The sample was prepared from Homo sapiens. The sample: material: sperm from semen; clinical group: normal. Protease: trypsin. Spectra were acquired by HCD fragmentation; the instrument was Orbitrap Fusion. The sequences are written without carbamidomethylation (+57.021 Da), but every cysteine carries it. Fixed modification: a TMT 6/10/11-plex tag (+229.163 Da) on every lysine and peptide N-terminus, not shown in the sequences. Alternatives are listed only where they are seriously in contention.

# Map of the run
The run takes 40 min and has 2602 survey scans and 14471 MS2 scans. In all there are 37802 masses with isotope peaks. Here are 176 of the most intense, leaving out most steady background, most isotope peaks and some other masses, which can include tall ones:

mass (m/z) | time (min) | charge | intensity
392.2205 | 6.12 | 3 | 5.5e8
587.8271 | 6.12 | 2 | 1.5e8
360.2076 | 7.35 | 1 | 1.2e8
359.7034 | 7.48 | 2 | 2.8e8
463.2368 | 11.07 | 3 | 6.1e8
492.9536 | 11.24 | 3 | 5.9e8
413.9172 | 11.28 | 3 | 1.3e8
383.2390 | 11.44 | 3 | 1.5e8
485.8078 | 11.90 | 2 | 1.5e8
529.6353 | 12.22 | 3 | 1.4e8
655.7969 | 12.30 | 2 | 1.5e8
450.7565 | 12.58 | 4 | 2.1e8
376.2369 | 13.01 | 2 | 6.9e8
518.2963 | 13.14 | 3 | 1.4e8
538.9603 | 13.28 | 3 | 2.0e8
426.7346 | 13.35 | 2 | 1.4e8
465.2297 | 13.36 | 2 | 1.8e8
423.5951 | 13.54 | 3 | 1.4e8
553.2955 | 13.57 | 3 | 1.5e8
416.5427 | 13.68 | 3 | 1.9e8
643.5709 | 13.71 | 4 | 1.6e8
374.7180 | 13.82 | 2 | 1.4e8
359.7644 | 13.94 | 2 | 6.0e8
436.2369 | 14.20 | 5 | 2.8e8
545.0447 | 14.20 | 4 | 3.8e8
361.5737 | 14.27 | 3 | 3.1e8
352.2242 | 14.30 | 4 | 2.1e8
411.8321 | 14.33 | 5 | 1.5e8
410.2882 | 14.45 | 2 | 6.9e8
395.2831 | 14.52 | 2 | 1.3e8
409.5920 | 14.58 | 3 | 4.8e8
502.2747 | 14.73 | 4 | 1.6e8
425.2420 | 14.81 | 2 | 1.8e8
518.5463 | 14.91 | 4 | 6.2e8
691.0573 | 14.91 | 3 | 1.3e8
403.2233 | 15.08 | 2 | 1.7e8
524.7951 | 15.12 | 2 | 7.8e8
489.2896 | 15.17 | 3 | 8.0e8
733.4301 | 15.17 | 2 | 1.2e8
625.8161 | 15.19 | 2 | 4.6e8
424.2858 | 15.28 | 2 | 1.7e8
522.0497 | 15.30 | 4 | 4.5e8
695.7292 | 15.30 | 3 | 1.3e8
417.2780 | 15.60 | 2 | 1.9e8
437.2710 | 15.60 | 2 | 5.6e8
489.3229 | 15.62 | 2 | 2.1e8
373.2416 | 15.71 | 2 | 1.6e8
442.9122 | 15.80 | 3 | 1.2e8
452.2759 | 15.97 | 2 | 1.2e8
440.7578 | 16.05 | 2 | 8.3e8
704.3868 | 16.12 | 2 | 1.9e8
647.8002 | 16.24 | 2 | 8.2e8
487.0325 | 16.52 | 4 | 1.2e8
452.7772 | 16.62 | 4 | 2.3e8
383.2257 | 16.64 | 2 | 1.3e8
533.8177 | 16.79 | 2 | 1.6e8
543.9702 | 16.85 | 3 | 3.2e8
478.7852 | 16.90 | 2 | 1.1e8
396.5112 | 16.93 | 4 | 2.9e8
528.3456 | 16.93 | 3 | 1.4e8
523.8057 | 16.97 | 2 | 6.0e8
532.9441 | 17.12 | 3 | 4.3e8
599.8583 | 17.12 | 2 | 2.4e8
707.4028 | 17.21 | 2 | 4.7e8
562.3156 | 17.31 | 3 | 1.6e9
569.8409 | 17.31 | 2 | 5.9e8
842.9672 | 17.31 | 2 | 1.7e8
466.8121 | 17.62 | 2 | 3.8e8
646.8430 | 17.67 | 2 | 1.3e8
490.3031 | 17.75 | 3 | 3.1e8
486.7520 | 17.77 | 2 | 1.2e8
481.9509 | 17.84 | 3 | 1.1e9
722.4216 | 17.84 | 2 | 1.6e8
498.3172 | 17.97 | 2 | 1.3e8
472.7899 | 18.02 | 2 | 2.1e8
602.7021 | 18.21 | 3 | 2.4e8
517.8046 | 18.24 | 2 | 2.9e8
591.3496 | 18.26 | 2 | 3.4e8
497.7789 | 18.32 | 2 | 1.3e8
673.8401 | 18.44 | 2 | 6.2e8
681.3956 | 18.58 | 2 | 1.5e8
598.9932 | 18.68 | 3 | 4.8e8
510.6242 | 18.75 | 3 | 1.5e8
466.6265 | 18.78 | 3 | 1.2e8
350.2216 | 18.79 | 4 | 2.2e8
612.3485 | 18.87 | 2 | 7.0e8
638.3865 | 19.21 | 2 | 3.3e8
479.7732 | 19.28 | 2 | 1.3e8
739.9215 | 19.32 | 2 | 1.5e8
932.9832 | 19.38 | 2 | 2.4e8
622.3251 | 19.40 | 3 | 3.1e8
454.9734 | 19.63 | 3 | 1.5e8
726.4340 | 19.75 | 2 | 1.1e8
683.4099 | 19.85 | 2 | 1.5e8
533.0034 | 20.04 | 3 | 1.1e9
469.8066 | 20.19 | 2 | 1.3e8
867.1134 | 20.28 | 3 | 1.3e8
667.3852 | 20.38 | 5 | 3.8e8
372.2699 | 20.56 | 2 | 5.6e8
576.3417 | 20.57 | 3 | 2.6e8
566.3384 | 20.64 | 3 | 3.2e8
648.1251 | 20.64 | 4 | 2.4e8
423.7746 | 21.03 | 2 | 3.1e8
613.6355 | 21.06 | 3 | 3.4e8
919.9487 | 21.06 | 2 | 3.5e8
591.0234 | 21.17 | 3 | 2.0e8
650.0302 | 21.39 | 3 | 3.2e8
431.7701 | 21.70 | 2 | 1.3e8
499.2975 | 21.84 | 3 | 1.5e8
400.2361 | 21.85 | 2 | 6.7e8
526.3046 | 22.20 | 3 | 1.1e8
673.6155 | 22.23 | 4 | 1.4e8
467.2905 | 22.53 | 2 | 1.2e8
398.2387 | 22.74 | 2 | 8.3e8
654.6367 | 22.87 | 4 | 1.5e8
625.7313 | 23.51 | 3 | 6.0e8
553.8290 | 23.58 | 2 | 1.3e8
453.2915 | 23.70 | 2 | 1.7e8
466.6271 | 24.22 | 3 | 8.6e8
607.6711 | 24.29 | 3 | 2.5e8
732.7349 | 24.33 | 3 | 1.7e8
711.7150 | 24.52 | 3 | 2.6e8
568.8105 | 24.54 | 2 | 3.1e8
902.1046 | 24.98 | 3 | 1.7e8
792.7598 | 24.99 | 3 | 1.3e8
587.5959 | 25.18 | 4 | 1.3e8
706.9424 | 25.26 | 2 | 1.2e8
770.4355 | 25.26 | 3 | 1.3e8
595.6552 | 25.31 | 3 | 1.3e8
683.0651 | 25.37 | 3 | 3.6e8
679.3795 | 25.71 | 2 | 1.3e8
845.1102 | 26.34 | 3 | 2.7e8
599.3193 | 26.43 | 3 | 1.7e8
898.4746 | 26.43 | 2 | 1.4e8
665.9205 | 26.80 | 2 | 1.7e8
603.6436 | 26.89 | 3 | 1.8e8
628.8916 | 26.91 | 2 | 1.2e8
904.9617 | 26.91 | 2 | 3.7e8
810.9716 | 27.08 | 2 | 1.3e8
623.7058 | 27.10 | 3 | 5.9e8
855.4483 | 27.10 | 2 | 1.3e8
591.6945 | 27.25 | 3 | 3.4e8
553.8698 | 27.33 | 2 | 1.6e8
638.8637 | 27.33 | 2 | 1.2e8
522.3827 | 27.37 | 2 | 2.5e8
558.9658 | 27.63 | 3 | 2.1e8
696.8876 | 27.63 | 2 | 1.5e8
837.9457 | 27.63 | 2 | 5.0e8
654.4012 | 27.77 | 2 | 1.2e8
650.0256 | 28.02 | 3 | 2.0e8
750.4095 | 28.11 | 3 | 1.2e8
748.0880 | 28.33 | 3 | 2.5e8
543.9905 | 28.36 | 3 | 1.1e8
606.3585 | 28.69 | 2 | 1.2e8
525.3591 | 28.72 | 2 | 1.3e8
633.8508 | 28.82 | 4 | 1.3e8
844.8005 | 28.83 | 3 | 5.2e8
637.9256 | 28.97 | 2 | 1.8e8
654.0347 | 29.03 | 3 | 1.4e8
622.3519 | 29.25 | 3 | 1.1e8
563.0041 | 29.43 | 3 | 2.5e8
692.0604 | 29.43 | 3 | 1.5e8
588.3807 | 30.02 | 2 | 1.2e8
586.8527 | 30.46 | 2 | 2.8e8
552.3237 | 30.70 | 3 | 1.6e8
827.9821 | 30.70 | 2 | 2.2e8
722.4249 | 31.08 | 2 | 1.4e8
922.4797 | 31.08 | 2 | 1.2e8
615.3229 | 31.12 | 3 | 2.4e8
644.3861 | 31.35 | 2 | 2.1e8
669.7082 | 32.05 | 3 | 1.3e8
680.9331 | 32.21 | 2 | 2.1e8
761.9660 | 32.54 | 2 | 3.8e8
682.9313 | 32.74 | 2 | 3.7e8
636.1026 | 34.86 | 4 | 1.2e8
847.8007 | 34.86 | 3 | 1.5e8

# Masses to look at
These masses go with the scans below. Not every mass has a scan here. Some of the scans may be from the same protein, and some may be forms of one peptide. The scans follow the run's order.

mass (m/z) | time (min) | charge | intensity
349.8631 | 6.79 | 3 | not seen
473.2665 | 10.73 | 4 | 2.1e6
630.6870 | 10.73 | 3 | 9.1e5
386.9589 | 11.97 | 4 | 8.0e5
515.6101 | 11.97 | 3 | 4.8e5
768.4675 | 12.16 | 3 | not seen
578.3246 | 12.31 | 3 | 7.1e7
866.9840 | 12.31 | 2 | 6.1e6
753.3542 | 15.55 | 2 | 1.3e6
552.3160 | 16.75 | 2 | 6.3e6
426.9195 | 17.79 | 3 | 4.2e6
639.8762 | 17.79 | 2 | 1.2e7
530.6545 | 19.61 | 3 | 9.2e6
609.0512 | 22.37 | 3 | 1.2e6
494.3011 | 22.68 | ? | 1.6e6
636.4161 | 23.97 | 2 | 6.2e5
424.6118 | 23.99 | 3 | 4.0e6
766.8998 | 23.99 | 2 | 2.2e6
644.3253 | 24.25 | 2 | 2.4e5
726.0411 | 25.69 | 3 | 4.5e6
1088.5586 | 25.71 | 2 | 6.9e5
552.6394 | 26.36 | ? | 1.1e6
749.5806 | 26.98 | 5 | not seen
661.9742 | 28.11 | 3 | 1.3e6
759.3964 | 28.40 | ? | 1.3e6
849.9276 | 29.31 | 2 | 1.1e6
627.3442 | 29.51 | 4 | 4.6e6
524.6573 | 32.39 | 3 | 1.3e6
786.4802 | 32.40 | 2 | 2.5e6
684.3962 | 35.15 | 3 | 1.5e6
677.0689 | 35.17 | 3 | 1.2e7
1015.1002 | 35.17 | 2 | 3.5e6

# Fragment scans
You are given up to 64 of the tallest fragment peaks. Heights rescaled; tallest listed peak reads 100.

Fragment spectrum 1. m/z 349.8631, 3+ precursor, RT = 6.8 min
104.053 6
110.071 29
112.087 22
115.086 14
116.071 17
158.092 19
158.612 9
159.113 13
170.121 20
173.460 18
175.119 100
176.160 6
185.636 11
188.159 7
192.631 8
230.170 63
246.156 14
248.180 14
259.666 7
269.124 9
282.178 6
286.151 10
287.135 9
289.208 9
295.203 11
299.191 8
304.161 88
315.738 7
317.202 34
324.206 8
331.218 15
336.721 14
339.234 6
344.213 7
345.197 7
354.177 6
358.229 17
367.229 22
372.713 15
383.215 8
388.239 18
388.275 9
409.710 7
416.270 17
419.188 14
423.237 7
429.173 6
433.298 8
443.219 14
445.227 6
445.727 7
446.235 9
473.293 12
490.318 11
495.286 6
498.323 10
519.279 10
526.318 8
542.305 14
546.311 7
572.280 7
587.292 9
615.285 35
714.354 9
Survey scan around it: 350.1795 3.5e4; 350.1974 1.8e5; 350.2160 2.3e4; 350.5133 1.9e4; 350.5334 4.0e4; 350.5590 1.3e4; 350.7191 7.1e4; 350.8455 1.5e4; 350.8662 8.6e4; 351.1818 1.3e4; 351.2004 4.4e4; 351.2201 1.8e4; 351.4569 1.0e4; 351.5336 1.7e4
Identified fragments: 175.119 y(1), 304.161 y(2), 230.170 whole tag, 615.285 y(5)-NH3, 317.202 b(1), 112.087 imm(R-NH3), 158.092 y(1)-NH3, 416.270 b(2), 372.713 b(5)^2, 419.188 y(3), 473.293 b(3), 286.151 y(2)-H2O, 289.208 a(1), 714.354 y(6)-NH3, 287.135 y(2)-NH3, 388.275 a(2)
Call: SVGRDER, almost certain, 99%

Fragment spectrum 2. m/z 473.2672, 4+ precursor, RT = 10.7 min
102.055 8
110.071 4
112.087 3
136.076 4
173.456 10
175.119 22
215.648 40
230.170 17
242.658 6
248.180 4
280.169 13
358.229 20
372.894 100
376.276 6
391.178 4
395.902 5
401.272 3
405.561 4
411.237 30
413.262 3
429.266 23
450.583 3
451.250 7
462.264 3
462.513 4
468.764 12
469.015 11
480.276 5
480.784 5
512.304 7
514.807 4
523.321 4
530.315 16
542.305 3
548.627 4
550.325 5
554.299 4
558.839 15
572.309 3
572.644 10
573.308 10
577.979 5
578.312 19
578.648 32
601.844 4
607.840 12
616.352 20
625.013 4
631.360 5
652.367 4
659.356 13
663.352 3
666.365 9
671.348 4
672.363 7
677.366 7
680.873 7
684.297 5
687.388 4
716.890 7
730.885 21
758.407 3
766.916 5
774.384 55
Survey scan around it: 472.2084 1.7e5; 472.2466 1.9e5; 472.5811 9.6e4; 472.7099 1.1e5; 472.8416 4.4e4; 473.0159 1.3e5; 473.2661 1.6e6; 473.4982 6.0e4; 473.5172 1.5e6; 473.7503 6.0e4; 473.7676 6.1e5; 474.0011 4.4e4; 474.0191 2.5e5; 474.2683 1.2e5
Identified fragments: 372.894 y(7)^3, 774.384 b(5), 215.648 y(3)^2, 411.237 y(8)^3, 429.266 b(2), 175.119 y(1), 730.885 b(9)^2, 358.229 b(1), 616.352 y(8)^2, 230.170 whole tag, 530.315 b(3), 558.839 y(7)^2, 659.356 b(4), 280.169 y(4)^2, 607.840 y(8)-NH3^2, 468.764 parent-H2O^4, 469.015 parent-NH3^4, 572.644 b(11)^3, 666.365 b(8)^2, 102.055 imm(E), 680.873 y(9)^2, 512.304 b(3)-H2O, 672.363 y(9)-NH3^2, 766.916 y(11)^2, 550.325 y(7)-NH3^2, 631.360 a(4), 514.807 y(6)-NH3^2, 601.844 b(7)^2, 523.321 y(6)^2, 687.388 internal-AKEE, 671.348 y(5)-NH3, 112.087 imm(R-NH3), 542.305 y(4)-NH3, 758.407 y(11)-NH3^2, 413.262 y(3)-NH3, 401.272 a(2)
Call: QATEN(deam)AKEEVRR, almost certain, 99%

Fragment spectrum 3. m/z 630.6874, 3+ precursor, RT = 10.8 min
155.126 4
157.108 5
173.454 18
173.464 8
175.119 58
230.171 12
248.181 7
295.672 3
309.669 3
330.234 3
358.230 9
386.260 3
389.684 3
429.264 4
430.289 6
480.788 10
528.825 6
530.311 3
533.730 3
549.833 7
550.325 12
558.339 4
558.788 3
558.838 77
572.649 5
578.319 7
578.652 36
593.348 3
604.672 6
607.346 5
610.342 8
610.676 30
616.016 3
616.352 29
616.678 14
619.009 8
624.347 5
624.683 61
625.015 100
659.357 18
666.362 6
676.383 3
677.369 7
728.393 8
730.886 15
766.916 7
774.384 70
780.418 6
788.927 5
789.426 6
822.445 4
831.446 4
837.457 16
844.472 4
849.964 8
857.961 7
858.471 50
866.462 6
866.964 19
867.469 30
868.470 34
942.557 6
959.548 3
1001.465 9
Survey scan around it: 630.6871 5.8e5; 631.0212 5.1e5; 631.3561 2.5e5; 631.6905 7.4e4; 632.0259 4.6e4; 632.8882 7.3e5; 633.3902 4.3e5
The same neutral mass as scan 2, in a different charge state and at about the same time. Recurring here: that scan's b(4), b(5), b(8)^2, b(9)^2, y(1), y(7)^2, y(8)^2 and y(11)^2.
Identified fragments: 625.015 parent-NH3^3, 558.838 y(7)^2, 774.384 b(5), 624.683 parent-H2O^3, 175.119 y(1), 858.471 b(11)^2, 616.352 y(8)^2, 659.357 b(4), 730.886 b(9)^2, 550.325 y(7)-NH3^2, 230.171 whole tag, 358.230 b(1), 849.964 b(11)-NH3^2, 766.916 y(11)^2, 549.833 y(7)-H2O^2, 780.418 b(10)^2, 666.362 b(8)^2, 430.289 y(3), 157.108 y(1)-H2O, 607.346 y(8)-H2O^2, 429.264 b(2), 330.234 a(1), 530.311 b(3)
Call: QATEN(deam)AKEEVRR, almost certain, 99%

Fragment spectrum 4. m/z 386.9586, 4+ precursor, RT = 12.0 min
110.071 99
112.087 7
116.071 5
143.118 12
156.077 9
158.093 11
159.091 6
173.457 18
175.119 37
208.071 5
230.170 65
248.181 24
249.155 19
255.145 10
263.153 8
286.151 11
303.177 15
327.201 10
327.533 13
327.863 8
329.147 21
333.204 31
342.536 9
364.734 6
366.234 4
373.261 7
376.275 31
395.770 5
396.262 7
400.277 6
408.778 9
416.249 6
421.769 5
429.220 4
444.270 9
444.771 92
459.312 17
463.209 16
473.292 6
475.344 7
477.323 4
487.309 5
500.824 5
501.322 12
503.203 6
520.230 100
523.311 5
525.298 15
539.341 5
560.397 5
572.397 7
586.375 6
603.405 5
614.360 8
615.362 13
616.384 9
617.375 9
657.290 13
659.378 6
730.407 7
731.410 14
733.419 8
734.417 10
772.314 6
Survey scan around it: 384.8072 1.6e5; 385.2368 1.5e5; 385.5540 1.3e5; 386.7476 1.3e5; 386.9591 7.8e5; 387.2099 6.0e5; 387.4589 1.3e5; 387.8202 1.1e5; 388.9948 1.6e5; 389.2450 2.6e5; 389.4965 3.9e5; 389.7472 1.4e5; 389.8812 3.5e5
Identified fragments: 520.230 y(4), 110.071 imm(H), 444.771 b(3)^2, 230.170 whole tag, 175.119 y(1), 329.147 y(5)^2, 463.209 y(3), 303.177 y(2), 657.290 y(5), 286.151 y(2)-NH3, 158.093 y(1)-NH3, 342.536 b(4)^3, 112.087 imm(R-NH3), 416.249 b(1), 159.091 imm(W), 473.292 internal-KN(deam), 772.314 y(6), 503.203 y(4)-NH3
Call: WKN(deam)HGCQR, almost certain, 99%

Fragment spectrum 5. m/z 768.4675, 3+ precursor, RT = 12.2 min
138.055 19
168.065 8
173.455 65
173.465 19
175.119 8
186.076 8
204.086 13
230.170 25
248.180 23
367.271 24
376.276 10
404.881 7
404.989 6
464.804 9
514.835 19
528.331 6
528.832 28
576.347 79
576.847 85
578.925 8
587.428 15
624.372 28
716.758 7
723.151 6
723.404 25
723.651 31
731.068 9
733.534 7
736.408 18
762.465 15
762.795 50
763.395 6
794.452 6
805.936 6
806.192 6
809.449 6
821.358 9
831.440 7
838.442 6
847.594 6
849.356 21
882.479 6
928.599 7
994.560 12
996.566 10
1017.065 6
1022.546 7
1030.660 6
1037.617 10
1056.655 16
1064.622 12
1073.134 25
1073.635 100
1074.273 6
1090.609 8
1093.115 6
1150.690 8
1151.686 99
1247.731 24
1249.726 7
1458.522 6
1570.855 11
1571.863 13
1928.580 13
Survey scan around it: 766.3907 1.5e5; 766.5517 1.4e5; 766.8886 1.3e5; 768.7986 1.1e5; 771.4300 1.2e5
Identified fragments: 762.795 parent-NH3^3, 528.832 b(5)^2, 624.372 y(7)^2, 230.170 whole tag, 1247.731 y(7), 367.271 y(2)^2, 1056.655 b(5), 762.465 parent-H2O^3, 587.428 b(1), 1571.863 b(10)+i, 1570.855 b(10), 376.276 y(1), 464.804 b(4)^2, 1150.690 y(6), 733.534 y(2), 928.599 b(4), 809.449 y(10)^2
Call: KVNQQPNTSDKK, almost certain, 99%

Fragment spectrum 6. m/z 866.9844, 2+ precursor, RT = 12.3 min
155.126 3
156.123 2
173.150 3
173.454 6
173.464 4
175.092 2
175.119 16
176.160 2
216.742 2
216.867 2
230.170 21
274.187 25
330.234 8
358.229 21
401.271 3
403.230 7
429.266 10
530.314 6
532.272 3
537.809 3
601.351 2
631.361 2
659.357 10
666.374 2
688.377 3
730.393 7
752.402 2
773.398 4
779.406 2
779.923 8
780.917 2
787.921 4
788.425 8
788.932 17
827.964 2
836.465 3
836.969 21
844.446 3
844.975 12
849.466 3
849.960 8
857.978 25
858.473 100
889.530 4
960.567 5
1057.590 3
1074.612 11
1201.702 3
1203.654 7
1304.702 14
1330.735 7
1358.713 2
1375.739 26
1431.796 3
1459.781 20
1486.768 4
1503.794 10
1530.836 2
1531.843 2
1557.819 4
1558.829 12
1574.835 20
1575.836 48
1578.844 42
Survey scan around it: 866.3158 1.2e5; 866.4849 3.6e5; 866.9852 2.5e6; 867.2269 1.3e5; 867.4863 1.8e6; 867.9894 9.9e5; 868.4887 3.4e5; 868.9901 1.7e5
Against scan 2, the neutral mass is about 157.09 Da lighter. The peaks in common include scan 2's b(1), b(2), b(3), b(4) and y(1). Shifted by that mass, divided by the ion's charge: that scan's y(8)^2 to 537.809 (y(7)^2 here), y(11)^2 to 688.377 (y(10)^2 here).
Identified fragments: 858.473 parent-NH3^2, 1375.739 y(10), 857.978 parent-H2O^2, 274.187 y(2), 230.170 whole tag, 358.229 b(1), 1459.781 b(9), 175.119 y(1), 1304.702 y(9), 1074.612 y(7), 429.266 b(2), 659.357 b(4), 779.923 b(10)^2, 330.234 a(1), 1330.735 b(8), 730.393 b(9)^2, 1203.654 y(8), 403.230 y(3), 530.314 b(3), 960.567 y(6), 773.398 b(5), 889.530 y(5), 1057.590 y(7)-NH3, 688.377 y(10)^2, 537.809 y(7)^2, 532.272 y(4), 401.271 a(2), 1201.702 b(7), 601.351 b(7)^2, 1358.713 y(10)-NH3, 631.361 a(4)
Call: QATENAKEEVR, almost certain, 99%

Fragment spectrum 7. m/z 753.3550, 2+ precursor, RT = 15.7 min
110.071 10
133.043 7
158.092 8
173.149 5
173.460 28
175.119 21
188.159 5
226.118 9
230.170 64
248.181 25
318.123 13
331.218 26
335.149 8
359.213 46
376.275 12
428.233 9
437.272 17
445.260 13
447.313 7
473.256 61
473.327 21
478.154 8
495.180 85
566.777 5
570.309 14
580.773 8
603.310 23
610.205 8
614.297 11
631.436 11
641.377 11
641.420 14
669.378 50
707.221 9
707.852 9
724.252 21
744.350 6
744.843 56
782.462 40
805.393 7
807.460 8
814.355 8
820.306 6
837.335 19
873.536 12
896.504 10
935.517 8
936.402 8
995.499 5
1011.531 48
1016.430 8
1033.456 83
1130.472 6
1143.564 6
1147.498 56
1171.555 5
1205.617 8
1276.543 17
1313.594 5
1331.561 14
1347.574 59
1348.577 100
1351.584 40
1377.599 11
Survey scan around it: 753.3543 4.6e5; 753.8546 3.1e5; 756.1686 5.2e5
Identified fragments: 495.180 y(3), 1033.456 y(8), 230.170 whole tag, 473.256 b(2), 1147.498 y(9), 744.843 parent-NH3^2, 669.378 b(4), 1011.531 b(7), 359.213 b(1), 782.462 b(5), 331.218 a(1), 175.119 y(1), 724.252 y(5), 837.335 y(6), 570.309 b(3), 318.123 y(2)-NH3, 445.260 a(2), 896.504 b(6), 707.221 y(5)-NH3, 478.154 y(3)-NH3, 610.205 y(4), 158.092 y(1)-NH3, 335.149 y(2), 936.402 y(7), 1016.430 y(8)-NH3, 133.043 imm(C(cam)), 1130.472 y(9)-NH3, 820.306 y(6)-NH3, 1143.564 a(8), 744.350 parent-H2O^2, 1171.555 b(8)
Call: ENPVINDCCR, almost certain, 99%

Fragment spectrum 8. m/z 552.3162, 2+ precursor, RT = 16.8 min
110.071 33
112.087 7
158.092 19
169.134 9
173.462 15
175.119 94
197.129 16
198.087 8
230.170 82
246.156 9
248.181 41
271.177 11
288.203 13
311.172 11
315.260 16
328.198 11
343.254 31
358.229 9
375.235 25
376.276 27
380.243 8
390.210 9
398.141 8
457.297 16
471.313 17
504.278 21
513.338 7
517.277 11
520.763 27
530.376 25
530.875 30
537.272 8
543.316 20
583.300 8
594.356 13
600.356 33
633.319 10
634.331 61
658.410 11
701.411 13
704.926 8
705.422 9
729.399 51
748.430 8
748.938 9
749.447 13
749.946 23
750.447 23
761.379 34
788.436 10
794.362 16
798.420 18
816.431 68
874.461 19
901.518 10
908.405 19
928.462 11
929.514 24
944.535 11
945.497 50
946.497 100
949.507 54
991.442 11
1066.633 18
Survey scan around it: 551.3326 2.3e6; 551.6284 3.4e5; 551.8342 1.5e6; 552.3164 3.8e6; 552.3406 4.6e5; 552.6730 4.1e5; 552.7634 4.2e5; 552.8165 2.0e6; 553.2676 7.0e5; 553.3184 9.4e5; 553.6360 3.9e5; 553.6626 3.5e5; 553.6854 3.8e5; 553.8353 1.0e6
Identified fragments: 175.119 y(1), 230.170 whole tag, 816.431 b(5), 729.399 b(4), 761.379 y(6), 600.356 b(3), 343.254 b(1), 375.235 y(3), 929.514 b(6), 504.278 y(4), 543.316 parent-H2O^2, 158.092 y(1)-NH3, 798.420 b(5)-H2O, 471.313 b(2), 315.260 a(1), 288.203 y(2), 271.177 y(2)-NH3, 788.436 a(5), 901.518 a(6), 633.319 y(5), 112.087 imm(R-NH3)
Call: IQEESLR, highly likely, 85%; else LQEESLR, less likely, 15%

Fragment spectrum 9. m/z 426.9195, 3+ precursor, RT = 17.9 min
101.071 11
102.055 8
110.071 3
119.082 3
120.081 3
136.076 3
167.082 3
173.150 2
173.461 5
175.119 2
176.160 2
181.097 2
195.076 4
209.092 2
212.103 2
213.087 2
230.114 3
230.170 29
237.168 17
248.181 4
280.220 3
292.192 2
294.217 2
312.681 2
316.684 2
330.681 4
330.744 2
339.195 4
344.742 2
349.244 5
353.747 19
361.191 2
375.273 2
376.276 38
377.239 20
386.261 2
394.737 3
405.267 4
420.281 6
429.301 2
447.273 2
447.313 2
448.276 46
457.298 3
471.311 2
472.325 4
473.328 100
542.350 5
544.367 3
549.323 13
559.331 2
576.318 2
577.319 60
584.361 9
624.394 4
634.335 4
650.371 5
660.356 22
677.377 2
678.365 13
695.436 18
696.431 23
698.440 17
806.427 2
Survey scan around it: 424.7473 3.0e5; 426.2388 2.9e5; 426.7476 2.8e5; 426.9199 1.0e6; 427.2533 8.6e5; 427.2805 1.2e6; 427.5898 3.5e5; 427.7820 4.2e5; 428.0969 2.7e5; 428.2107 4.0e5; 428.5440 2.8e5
Identified fragments: 473.328 y(2), 577.319 b(3), 448.276 b(2), 376.276 y(1), 230.170 whole tag, 660.356 b(4)-H2O, 377.239 b(1), 237.168 y(2)^2, 549.323 a(3), 678.365 b(4), 101.071 imm(Q), 584.361 y(3)-NH3, 102.055 imm(E), 420.281 a(2), 650.371 a(4), 349.244 a(1), 230.114 internal-TQ, 120.081 imm(F), 212.103 internal-TQ-H2O, 806.427 b(5)
Call: FAETQPK, almost certain, 99%

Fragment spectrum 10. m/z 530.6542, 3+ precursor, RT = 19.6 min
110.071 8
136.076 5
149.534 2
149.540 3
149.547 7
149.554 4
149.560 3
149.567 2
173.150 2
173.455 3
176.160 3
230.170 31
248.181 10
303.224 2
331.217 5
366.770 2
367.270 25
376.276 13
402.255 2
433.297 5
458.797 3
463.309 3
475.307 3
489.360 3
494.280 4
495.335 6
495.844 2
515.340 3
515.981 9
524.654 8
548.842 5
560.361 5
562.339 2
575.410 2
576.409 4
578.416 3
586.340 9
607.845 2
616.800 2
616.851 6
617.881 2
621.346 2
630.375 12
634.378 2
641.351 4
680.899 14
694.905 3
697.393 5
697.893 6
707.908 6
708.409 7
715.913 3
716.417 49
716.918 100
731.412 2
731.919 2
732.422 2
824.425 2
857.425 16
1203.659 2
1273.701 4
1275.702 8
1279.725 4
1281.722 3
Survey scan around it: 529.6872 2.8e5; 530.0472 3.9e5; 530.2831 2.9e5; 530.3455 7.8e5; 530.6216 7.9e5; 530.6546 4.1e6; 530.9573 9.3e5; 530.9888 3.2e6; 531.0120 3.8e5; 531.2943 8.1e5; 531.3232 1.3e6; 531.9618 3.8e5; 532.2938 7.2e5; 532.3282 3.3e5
Identified fragments: 230.170 whole tag, 367.270 y(2)^2, 857.425 b(5), 376.276 y(1), 630.375 y(6)^2, 524.654 parent-H2O^3, 548.842 y(5)^2, 331.217 b(1), 136.076 imm(Y), 494.280 b(2), 641.351 b(3), 475.307 y(4)^2, 607.845 b(6)^2, 303.224 a(1)
Call: TYFTDKK, almost certain, 99%

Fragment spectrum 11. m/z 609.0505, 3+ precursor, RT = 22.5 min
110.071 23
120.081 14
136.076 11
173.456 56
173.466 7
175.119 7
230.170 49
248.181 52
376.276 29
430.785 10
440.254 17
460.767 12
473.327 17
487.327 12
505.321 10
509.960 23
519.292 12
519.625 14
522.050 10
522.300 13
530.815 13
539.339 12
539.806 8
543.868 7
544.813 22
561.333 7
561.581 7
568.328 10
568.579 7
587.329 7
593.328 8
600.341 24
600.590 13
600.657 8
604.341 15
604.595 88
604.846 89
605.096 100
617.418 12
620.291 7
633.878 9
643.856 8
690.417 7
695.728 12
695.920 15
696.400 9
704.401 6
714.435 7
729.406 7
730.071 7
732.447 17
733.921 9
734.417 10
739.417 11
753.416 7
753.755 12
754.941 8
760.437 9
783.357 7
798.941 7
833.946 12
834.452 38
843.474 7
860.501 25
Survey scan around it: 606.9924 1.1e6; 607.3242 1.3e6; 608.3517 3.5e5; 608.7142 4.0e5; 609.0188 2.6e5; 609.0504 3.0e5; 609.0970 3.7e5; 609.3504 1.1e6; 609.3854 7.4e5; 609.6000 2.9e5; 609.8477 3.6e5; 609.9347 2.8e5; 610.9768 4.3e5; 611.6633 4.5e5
Identified fragments: 230.170 whole tag, 376.276 y(1), 539.339 y(2), 487.327 b(5)^2, 136.076 imm(Y), 739.417 y(4), 430.785 b(4)^2, 543.868 b(6)^2
Call: KTTAIIAEYK, highly likely, 90%

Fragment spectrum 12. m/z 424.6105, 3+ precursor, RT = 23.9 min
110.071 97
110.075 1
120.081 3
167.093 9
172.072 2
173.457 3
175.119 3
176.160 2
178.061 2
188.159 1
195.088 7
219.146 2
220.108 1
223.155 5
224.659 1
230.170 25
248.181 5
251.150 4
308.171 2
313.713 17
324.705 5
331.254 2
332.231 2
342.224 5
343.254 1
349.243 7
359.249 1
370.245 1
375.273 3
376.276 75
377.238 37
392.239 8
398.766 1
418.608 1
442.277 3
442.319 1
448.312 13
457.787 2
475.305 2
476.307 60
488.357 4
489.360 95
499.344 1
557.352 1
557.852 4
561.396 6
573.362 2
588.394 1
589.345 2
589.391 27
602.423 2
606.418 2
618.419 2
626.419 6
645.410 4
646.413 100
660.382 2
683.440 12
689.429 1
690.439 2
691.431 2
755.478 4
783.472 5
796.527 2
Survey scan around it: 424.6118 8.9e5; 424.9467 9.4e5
Identified fragments: 646.413 b(4), 110.071 imm(H), 489.360 y(2), 376.276 y(1), 476.307 b(2), 377.238 b(1), 589.391 b(3), 230.170 whole tag, 313.713 y(3)^2, 448.312 a(2), 683.440 y(4), 167.093 internal-GH-CO, 392.239 b(5)^2, 195.088 internal-GH, 349.243 a(1), 626.419 y(3), 561.396 a(3), 223.155 internal-HL-CO, 783.472 b(5), 342.224 y(4)^2, 251.150 internal-HL, 755.478 a(5), 120.081 imm(F), 796.527 y(5), 618.419 a(4), 308.171 internal-IGH, 398.766 y(5)^2, 359.249 y(1)-NH3, 418.608 parent-H2O^3
Call: FVIGHLK, highly likely, 90%

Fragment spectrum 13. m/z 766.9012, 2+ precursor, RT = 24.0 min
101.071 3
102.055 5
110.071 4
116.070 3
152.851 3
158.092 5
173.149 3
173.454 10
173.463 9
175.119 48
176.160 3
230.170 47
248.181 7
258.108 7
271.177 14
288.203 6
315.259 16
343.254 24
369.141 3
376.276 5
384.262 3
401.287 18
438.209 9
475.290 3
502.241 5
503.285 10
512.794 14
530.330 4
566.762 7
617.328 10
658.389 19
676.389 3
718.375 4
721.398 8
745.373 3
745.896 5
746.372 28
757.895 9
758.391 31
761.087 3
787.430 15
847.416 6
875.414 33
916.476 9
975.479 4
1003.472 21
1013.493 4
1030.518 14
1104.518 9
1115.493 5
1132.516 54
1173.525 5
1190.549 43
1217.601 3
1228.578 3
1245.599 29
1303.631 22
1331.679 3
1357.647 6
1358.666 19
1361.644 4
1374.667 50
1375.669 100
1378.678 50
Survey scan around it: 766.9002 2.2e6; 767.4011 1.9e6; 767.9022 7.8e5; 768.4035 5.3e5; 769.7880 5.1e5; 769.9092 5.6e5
Identified fragments: 1132.516 b(7), 175.119 y(1), 230.170 whole tag, 1190.549 y(9), 875.414 b(5), 758.391 parent-NH3^2, 1245.599 b(8), 746.372 b(4), 343.254 b(1), 1003.472 b(6), 658.389 y(5), 401.287 y(3), 315.259 a(1), 787.430 y(6), 271.177 y(2)-NH3, 1030.518 y(8), 617.328 b(3), 503.285 b(2), 1104.518 a(7), 916.476 y(7), 757.895 parent-H2O^2, 258.108 internal-EQ, 288.203 y(2), 847.416 a(5), 158.092 y(1)-NH3, 102.055 imm(E), 1115.493 b(7)-NH3, 1173.525 y(9)-NH3, 718.375 a(4), 530.330 y(4), 975.479 a(6), 1013.493 y(8)-NH3, 1217.601 a(8), 1228.578 b(8)-NH3, 384.262 y(3)-NH3, 101.071 imm(Q), 475.290 a(2)
Call: LCNEEQELLR, almost certain, 99%

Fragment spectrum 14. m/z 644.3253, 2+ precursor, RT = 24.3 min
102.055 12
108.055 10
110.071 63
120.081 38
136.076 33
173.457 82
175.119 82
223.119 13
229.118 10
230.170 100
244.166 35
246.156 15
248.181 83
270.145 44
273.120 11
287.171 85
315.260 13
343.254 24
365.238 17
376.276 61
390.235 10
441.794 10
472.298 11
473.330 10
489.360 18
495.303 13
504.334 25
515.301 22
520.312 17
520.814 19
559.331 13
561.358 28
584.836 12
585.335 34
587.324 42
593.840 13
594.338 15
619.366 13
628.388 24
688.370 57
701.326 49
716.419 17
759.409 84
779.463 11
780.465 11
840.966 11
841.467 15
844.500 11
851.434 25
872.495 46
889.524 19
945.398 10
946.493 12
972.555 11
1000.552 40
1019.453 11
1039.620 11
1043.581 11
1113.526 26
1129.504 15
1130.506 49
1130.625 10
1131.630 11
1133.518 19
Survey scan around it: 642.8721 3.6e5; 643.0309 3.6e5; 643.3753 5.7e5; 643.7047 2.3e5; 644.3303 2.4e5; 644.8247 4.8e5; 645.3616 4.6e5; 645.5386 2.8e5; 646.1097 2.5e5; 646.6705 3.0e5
Identified fragments: 230.170 whole tag, 175.119 y(1), 688.370 b(4), 701.326 y(5), 587.324 b(3), 120.081 imm(F), 136.076 imm(Y), 1113.526 b(7), 851.434 b(5), 343.254 b(1), 559.331 a(3), 315.260 a(1), 102.055 imm(E), 273.120 y(2)-NH3, 472.298 b(2), 945.398 y(7)
Call: LEDTYFDR, almost certain, 98%

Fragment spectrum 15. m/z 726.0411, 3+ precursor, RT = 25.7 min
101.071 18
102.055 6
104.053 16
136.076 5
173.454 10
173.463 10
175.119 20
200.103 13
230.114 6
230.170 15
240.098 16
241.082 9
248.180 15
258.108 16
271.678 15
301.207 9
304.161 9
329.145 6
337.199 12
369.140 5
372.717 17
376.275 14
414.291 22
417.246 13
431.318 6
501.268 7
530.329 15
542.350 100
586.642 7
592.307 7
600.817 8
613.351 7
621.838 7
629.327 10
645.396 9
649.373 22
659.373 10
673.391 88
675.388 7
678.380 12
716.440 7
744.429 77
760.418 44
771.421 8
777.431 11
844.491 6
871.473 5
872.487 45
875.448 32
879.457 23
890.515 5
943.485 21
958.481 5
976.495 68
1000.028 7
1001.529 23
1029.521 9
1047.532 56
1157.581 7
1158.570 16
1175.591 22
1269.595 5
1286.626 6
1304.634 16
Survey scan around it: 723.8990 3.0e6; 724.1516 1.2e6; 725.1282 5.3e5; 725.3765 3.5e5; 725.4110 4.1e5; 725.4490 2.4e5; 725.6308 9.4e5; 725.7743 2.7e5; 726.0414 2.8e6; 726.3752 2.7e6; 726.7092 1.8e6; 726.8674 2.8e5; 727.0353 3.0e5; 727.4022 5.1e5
Identified fragments: 542.350 b(3), 673.391 b(4), 744.429 b(5), 976.495 y(8), 1047.532 y(9), 872.487 b(6), 760.418 y(6), 875.448 y(7), 1001.529 b(7), 1175.591 y(10), 414.291 b(2), 175.119 y(1), 101.071 imm(Q), 104.053 imm(M), 1304.634 y(11), 240.098 internal-QE-H2O, 258.108 internal-QE, 1158.570 y(10)-NH3, 530.329 y(4), 230.170 whole tag, 417.246 y(3), 200.103 internal-AQ, 659.373 y(5), 645.396 a(4), 1029.521 y(9)-H2O, 304.161 y(2), 301.207 b(1), 1157.581 y(10)-H2O, 844.491 a(6), 230.114 internal-QE-CO, 102.055 imm(E), 1286.626 y(11)-H2O, 329.145 internal-AQE, 958.481 y(8)-H2O
Call: AIQMAQEQATDTEILER, almost certain, 99%

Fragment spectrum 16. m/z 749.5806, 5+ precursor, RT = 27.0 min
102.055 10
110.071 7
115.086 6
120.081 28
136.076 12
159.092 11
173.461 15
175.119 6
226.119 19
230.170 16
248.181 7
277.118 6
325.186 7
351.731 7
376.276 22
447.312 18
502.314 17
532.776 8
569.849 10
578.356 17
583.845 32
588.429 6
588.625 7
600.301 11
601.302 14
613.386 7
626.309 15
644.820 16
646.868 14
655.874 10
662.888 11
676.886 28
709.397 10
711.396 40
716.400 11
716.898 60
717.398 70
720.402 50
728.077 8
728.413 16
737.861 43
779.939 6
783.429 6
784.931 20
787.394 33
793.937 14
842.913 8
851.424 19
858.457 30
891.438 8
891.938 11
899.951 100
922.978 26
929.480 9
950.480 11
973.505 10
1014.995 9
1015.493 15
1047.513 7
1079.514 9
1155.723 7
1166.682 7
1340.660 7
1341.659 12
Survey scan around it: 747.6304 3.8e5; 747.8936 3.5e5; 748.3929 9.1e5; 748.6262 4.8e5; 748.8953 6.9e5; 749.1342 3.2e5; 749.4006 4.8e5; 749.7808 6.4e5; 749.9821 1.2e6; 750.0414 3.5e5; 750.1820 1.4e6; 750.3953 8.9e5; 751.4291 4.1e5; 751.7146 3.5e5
Identified fragments: 899.951 y(15)^2, 720.402 b(8)^2, 737.861 y(12)^2, 711.396 b(8)-H2O^2, 787.394 y(13)^2, 583.845 b(6)^2, 858.457 b(10)^2, 120.081 imm(F), 676.886 b(7)^2, 922.978 b(11)^2, 784.931 b(9)-H2O^2, 226.119 internal-PQ, 851.424 y(14)^2, 502.314 b(5)^2, 644.820 y(11)^2, 230.170 whole tag, 626.309 y(5), 1015.493 y(17)^2+i, 793.937 b(9)^2, 601.302 y(10)^2, 136.076 imm(Y), 891.938 y(15)-NH3^2+i, 600.301 y(15)^3, 950.480 y(16)^2, 159.092 imm(W), 102.055 imm(E), 973.505 b(12)^2, 1079.514 y(18)^2, 1014.995 y(17)^2, 891.438 y(15)-NH3^2, 532.776 y(9)^2, 842.913 y(14)-NH3^2, 1047.513 y(9)-NH3, 1166.682 b(6), 325.186 internal-PQV, 351.731 b(2)^2, 110.071 imm(H), 175.119 y(1), 277.118 internal-FE
Call: KDSLTYWSFEETPQVWSHGPQRPPCPR, almost certain, 99%

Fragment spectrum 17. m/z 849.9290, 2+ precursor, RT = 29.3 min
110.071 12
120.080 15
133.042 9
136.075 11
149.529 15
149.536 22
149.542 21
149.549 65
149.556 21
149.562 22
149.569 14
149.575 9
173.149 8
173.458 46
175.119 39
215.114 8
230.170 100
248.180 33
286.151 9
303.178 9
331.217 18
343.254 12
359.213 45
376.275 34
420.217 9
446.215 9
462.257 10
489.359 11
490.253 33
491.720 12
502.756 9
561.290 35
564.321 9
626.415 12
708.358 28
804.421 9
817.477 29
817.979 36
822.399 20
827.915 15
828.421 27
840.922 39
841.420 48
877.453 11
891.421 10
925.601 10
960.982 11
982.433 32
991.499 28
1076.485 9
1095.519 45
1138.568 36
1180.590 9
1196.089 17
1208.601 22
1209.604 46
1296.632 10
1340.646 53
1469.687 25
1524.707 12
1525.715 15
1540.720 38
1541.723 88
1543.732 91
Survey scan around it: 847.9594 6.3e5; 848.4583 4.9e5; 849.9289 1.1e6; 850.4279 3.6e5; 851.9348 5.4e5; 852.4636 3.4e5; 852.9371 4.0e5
Identified fragments: 230.170 whole tag, 1340.646 y(12), 841.420 parent-NH3^2, 1209.604 y(11), 1095.519 b(7), 359.213 b(1), 840.922 parent-H2O^2, 175.119 y(1), 1138.568 y(10), 561.290 b(3), 490.253 b(2), 982.433 b(6), 708.358 b(4), 991.499 y(9), 1208.601 b(8), 822.399 b(5), 331.217 a(1), 120.080 imm(F), 877.453 y(8), 462.257 a(2), 303.178 y(3), 133.042 imm(C(cam)), 286.151 y(3)-NH3, 215.114 y(2)-NH3
Call: EMAFNCLISTAGR, almost certain, 99%

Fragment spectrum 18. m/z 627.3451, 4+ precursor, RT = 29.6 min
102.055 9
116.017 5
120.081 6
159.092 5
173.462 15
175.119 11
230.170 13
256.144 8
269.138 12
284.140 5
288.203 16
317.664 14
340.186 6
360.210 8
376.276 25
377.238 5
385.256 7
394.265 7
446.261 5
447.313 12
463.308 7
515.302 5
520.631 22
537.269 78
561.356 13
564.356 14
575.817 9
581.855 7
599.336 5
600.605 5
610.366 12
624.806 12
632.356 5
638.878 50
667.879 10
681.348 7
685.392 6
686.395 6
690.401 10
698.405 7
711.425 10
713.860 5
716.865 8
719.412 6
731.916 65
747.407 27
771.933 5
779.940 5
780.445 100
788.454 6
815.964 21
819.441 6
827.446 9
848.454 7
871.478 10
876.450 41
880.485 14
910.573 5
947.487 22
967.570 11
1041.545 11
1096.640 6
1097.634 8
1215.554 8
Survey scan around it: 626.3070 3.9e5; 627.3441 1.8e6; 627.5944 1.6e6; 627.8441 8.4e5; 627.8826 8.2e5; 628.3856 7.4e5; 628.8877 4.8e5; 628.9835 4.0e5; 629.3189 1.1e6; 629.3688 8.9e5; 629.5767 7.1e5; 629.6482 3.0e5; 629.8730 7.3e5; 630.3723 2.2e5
Identified fragments: 780.445 y(11)^2, 537.269 b(2), 731.916 y(10)^2, 638.878 y(9)^2, 876.450 b(5), 747.407 b(4), 947.487 b(6), 520.631 y(11)^3, 815.964 y(12)^2, 288.203 y(2), 880.485 y(13)^2, 230.170 whole tag, 610.366 y(8)^2, 175.119 y(1), 871.478 y(13)-H2O^2, 102.055 imm(E), 256.144 internal-PW-CO, 385.256 y(3), 581.855 y(7)^2, 848.454 a(5), 120.081 imm(F), 719.412 a(4), 340.186 internal-PLE, 284.140 internal-PW, 771.933 y(11)-NH3^2, 159.092 imm(W), 377.238 b(1)
Call: FCPLEAPWGGPHWKPLR, almost certain, 99%

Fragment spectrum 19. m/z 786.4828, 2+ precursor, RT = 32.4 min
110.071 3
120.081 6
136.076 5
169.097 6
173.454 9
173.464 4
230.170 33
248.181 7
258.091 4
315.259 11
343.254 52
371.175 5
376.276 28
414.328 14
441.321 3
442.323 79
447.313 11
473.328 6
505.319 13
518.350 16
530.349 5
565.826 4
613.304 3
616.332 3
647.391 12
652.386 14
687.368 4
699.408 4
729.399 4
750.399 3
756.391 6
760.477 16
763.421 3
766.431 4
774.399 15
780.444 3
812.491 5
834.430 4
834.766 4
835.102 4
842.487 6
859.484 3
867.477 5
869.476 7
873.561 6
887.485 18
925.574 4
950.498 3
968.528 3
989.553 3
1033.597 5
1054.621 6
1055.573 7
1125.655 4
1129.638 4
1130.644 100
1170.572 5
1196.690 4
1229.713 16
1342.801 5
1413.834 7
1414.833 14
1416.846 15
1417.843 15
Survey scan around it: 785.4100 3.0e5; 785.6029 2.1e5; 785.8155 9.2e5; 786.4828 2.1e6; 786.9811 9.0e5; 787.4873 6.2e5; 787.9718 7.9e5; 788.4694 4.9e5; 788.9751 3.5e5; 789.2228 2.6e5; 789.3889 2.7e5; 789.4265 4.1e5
Identified fragments: 1130.644 y(8), 442.323 b(2), 343.254 b(1), 230.170 whole tag, 376.276 y(1), 760.477 y(5), 518.350 y(3), 1229.713 y(9), 414.328 a(2), 647.391 y(4), 315.259 a(1), 447.313 y(2), 1054.621 b(7), 873.561 y(6), 371.175 internal-PCI, 812.491 b(5), 1033.597 y(7), 258.091 internal-PC, 1196.690 b(9), 699.408 b(4), 1125.655 b(8), 925.574 b(6), 565.826 y(8)^2, 613.304 internal-PCILE
Call: LVPCILEAAK, almost certain, 99%

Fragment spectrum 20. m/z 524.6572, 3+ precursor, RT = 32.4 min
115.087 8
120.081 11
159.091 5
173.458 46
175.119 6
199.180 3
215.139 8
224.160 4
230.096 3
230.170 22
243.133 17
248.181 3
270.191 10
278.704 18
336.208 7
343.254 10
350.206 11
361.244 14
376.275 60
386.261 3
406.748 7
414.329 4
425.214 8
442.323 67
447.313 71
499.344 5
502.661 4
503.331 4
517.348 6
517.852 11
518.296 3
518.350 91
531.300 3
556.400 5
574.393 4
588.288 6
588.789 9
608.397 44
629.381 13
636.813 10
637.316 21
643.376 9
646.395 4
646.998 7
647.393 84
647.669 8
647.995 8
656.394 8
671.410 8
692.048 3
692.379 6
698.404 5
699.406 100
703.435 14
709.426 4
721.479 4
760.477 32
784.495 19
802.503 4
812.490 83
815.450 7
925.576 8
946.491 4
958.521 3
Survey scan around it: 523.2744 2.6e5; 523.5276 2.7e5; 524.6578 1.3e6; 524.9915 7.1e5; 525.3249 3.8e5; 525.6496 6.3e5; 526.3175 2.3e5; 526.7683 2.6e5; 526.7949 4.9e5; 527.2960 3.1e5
The same neutral mass as scan 19, at another charge and at about the same time. Recurring here: scan 19's b(4), b(5), b(6), y(1), y(2), y(3), y(4) and y(5).
Identified fragments: 699.406 b(4), 518.350 y(3), 647.393 y(4), 812.490 b(5), 447.313 y(2), 442.323 b(2), 376.275 y(1), 760.477 y(5), 230.170 whole tag, 784.495 a(5), 243.133 internal-LE, 629.381 y(4)-H2O, 343.254 b(1), 671.410 a(4), 925.576 b(6), 215.139 internal-LE-CO, 224.160 y(2)^2, 414.329 a(2)
Call: LVPCILEAAK, almost certain, 99%

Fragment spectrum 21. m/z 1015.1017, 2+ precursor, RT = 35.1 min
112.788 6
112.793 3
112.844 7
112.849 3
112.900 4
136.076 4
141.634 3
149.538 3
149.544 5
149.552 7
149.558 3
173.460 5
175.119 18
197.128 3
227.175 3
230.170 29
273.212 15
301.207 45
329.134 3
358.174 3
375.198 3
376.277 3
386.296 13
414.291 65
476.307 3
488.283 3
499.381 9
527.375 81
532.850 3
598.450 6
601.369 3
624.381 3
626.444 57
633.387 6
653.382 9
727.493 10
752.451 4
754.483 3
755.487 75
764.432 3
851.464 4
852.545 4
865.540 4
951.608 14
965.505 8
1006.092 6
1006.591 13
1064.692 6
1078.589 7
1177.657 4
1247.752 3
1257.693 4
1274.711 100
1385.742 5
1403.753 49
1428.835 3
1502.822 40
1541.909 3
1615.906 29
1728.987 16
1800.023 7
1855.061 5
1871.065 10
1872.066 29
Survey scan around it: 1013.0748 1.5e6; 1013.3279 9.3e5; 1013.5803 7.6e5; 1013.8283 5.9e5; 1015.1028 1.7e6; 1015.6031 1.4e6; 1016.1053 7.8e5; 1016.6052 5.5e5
Identified fragments: 1274.711 y(11), 527.375 b(3), 755.487 b(5), 414.291 b(2), 626.444 b(4), 1403.753 y(12), 301.207 b(1), 1502.822 y(13), 230.170 whole tag, 1615.906 y(14), 175.119 y(1), 1728.987 y(15), 273.212 a(1), 951.608 b(7), 1006.591 parent-NH3^2, 386.296 a(2), 727.493 a(5), 499.381 a(3), 965.505 y(8), 1078.589 y(9), 1006.092 parent-H2O^2, 1064.692 b(8), 598.450 a(4), 1385.742 y(12)-H2O, 851.464 y(7), 1177.657 y(10), 136.076 imm(Y), 852.545 b(6), 1257.693 y(11)-NH3, 375.198 y(3), 488.283 y(4), 1541.909 b(12), 227.175 internal-LL, 601.369 y(5), 197.128 internal-PV, 1428.835 b(11), 764.432 y(6), 358.174 y(3)-NH3, 1247.752 b(10)-H2O
Call: ALLVEPVINSYLLAER, almost certain, 99%

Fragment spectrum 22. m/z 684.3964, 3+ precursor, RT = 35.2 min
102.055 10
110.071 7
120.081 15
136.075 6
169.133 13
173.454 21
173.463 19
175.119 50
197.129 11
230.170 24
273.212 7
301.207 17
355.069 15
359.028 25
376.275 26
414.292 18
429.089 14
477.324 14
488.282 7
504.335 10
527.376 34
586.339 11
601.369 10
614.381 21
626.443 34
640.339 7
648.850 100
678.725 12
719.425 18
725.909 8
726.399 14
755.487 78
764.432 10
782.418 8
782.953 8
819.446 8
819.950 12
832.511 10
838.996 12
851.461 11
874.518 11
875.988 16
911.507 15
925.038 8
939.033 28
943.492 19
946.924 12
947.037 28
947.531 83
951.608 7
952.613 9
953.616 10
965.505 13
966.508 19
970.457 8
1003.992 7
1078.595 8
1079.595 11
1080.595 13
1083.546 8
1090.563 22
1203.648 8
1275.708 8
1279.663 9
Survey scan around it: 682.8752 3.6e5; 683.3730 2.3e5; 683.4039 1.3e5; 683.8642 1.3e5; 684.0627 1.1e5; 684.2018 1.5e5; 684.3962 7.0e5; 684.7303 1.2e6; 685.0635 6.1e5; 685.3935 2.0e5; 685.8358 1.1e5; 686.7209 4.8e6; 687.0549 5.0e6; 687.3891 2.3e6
Identified fragments: nothing assigned
Call: unassigned

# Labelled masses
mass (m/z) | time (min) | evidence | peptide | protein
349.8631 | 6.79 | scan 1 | SVGRDER | TGM2
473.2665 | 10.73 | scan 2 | QATEN(deam)AKEEVRR | EEF1G
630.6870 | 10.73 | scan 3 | QATEN(deam)AKEEVRR | EEF1G
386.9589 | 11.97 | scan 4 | WKN(deam)HGCQR | TGM2
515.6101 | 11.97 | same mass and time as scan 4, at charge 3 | WKN(deam)HGCQR | TGM2
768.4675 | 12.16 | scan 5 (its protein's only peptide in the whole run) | KVNQQPNTSDKK | USP14 (rests on one peptide)
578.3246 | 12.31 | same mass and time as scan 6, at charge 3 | QATENAKEEVR | EEF1G
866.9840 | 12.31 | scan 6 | QATENAKEEVR | EEF1G
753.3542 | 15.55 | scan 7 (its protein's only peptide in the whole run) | ENPVINDCCR | TCAF1 (rests on one peptide)
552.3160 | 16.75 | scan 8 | IQEESLR | EIF3CL (or a close relative)
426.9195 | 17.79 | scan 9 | FAETQPK | EEF1G
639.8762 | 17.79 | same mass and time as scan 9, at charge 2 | FAETQPK | EEF1G
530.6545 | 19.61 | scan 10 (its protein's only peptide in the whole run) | TYFTDKK | CANX (rests on one peptide)
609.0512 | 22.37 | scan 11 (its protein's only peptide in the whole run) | KTTAIIAEYK | RABGAP1L (rests on one peptide)
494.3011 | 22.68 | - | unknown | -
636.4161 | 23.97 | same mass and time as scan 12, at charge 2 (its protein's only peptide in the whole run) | FVIGHLK | FADS2 (or a close relative) (rests on one peptide)
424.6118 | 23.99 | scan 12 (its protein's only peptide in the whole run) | FVIGHLK | FADS2 (or a close relative) (rests on one peptide)
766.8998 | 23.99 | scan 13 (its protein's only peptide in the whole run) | LCNEEQELLR | CDC16 (rests on one peptide)
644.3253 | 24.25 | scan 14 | LEDTYFDR | HMGCS1
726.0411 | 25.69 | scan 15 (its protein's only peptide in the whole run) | AIQMAQEQATDTEILER | SPAG16 (rests on one peptide)
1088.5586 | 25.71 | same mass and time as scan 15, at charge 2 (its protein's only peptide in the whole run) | AIQMAQEQATDTEILER | SPAG16 (rests on one peptide)
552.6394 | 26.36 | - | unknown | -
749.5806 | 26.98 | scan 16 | KDSLTYWSFEETPQVWSHGPQRPPCPR | SAXO3
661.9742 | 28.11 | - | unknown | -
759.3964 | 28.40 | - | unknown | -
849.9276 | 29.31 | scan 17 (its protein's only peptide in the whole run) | EMAFNCLISTAGR | C3orf20 (rests on one peptide)
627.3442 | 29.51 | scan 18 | FCPLEAPWGGPHWKPLR | SAXO3
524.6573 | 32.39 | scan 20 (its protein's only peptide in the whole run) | LVPCILEAAK | SAAL1 (rests on one peptide)
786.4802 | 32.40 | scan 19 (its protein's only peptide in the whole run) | LVPCILEAAK | SAAL1 (rests on one peptide)
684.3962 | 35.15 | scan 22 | unknown | -
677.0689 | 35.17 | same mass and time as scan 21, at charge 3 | ALLVEPVINSYLLAER | TGM2
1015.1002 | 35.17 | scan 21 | ALLVEPVINSYLLAER | TGM2

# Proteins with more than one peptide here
- Scans 1, 4 and 21: 3 peptides of Protein-glutamine gamma-glutamyltransferase 2 (TGM2, P21980). These scans cover residues 264-271, 430-436 and 565-580 of its 687 residues.
- Scans 2, 3, 6 and 9: 3 peptides of Elongation factor 1-gamma (EEF1G, P26641). These scans cover residues 126-137 and 221-227 of its 437 residues.
- Scans 16 and 18: 2 peptides of Stabilizer of axonemal microtubules 3 (SAXO3, A0A1B0GTJ6). These scans cover residues 220-246 and 294-310 of its 334 residues.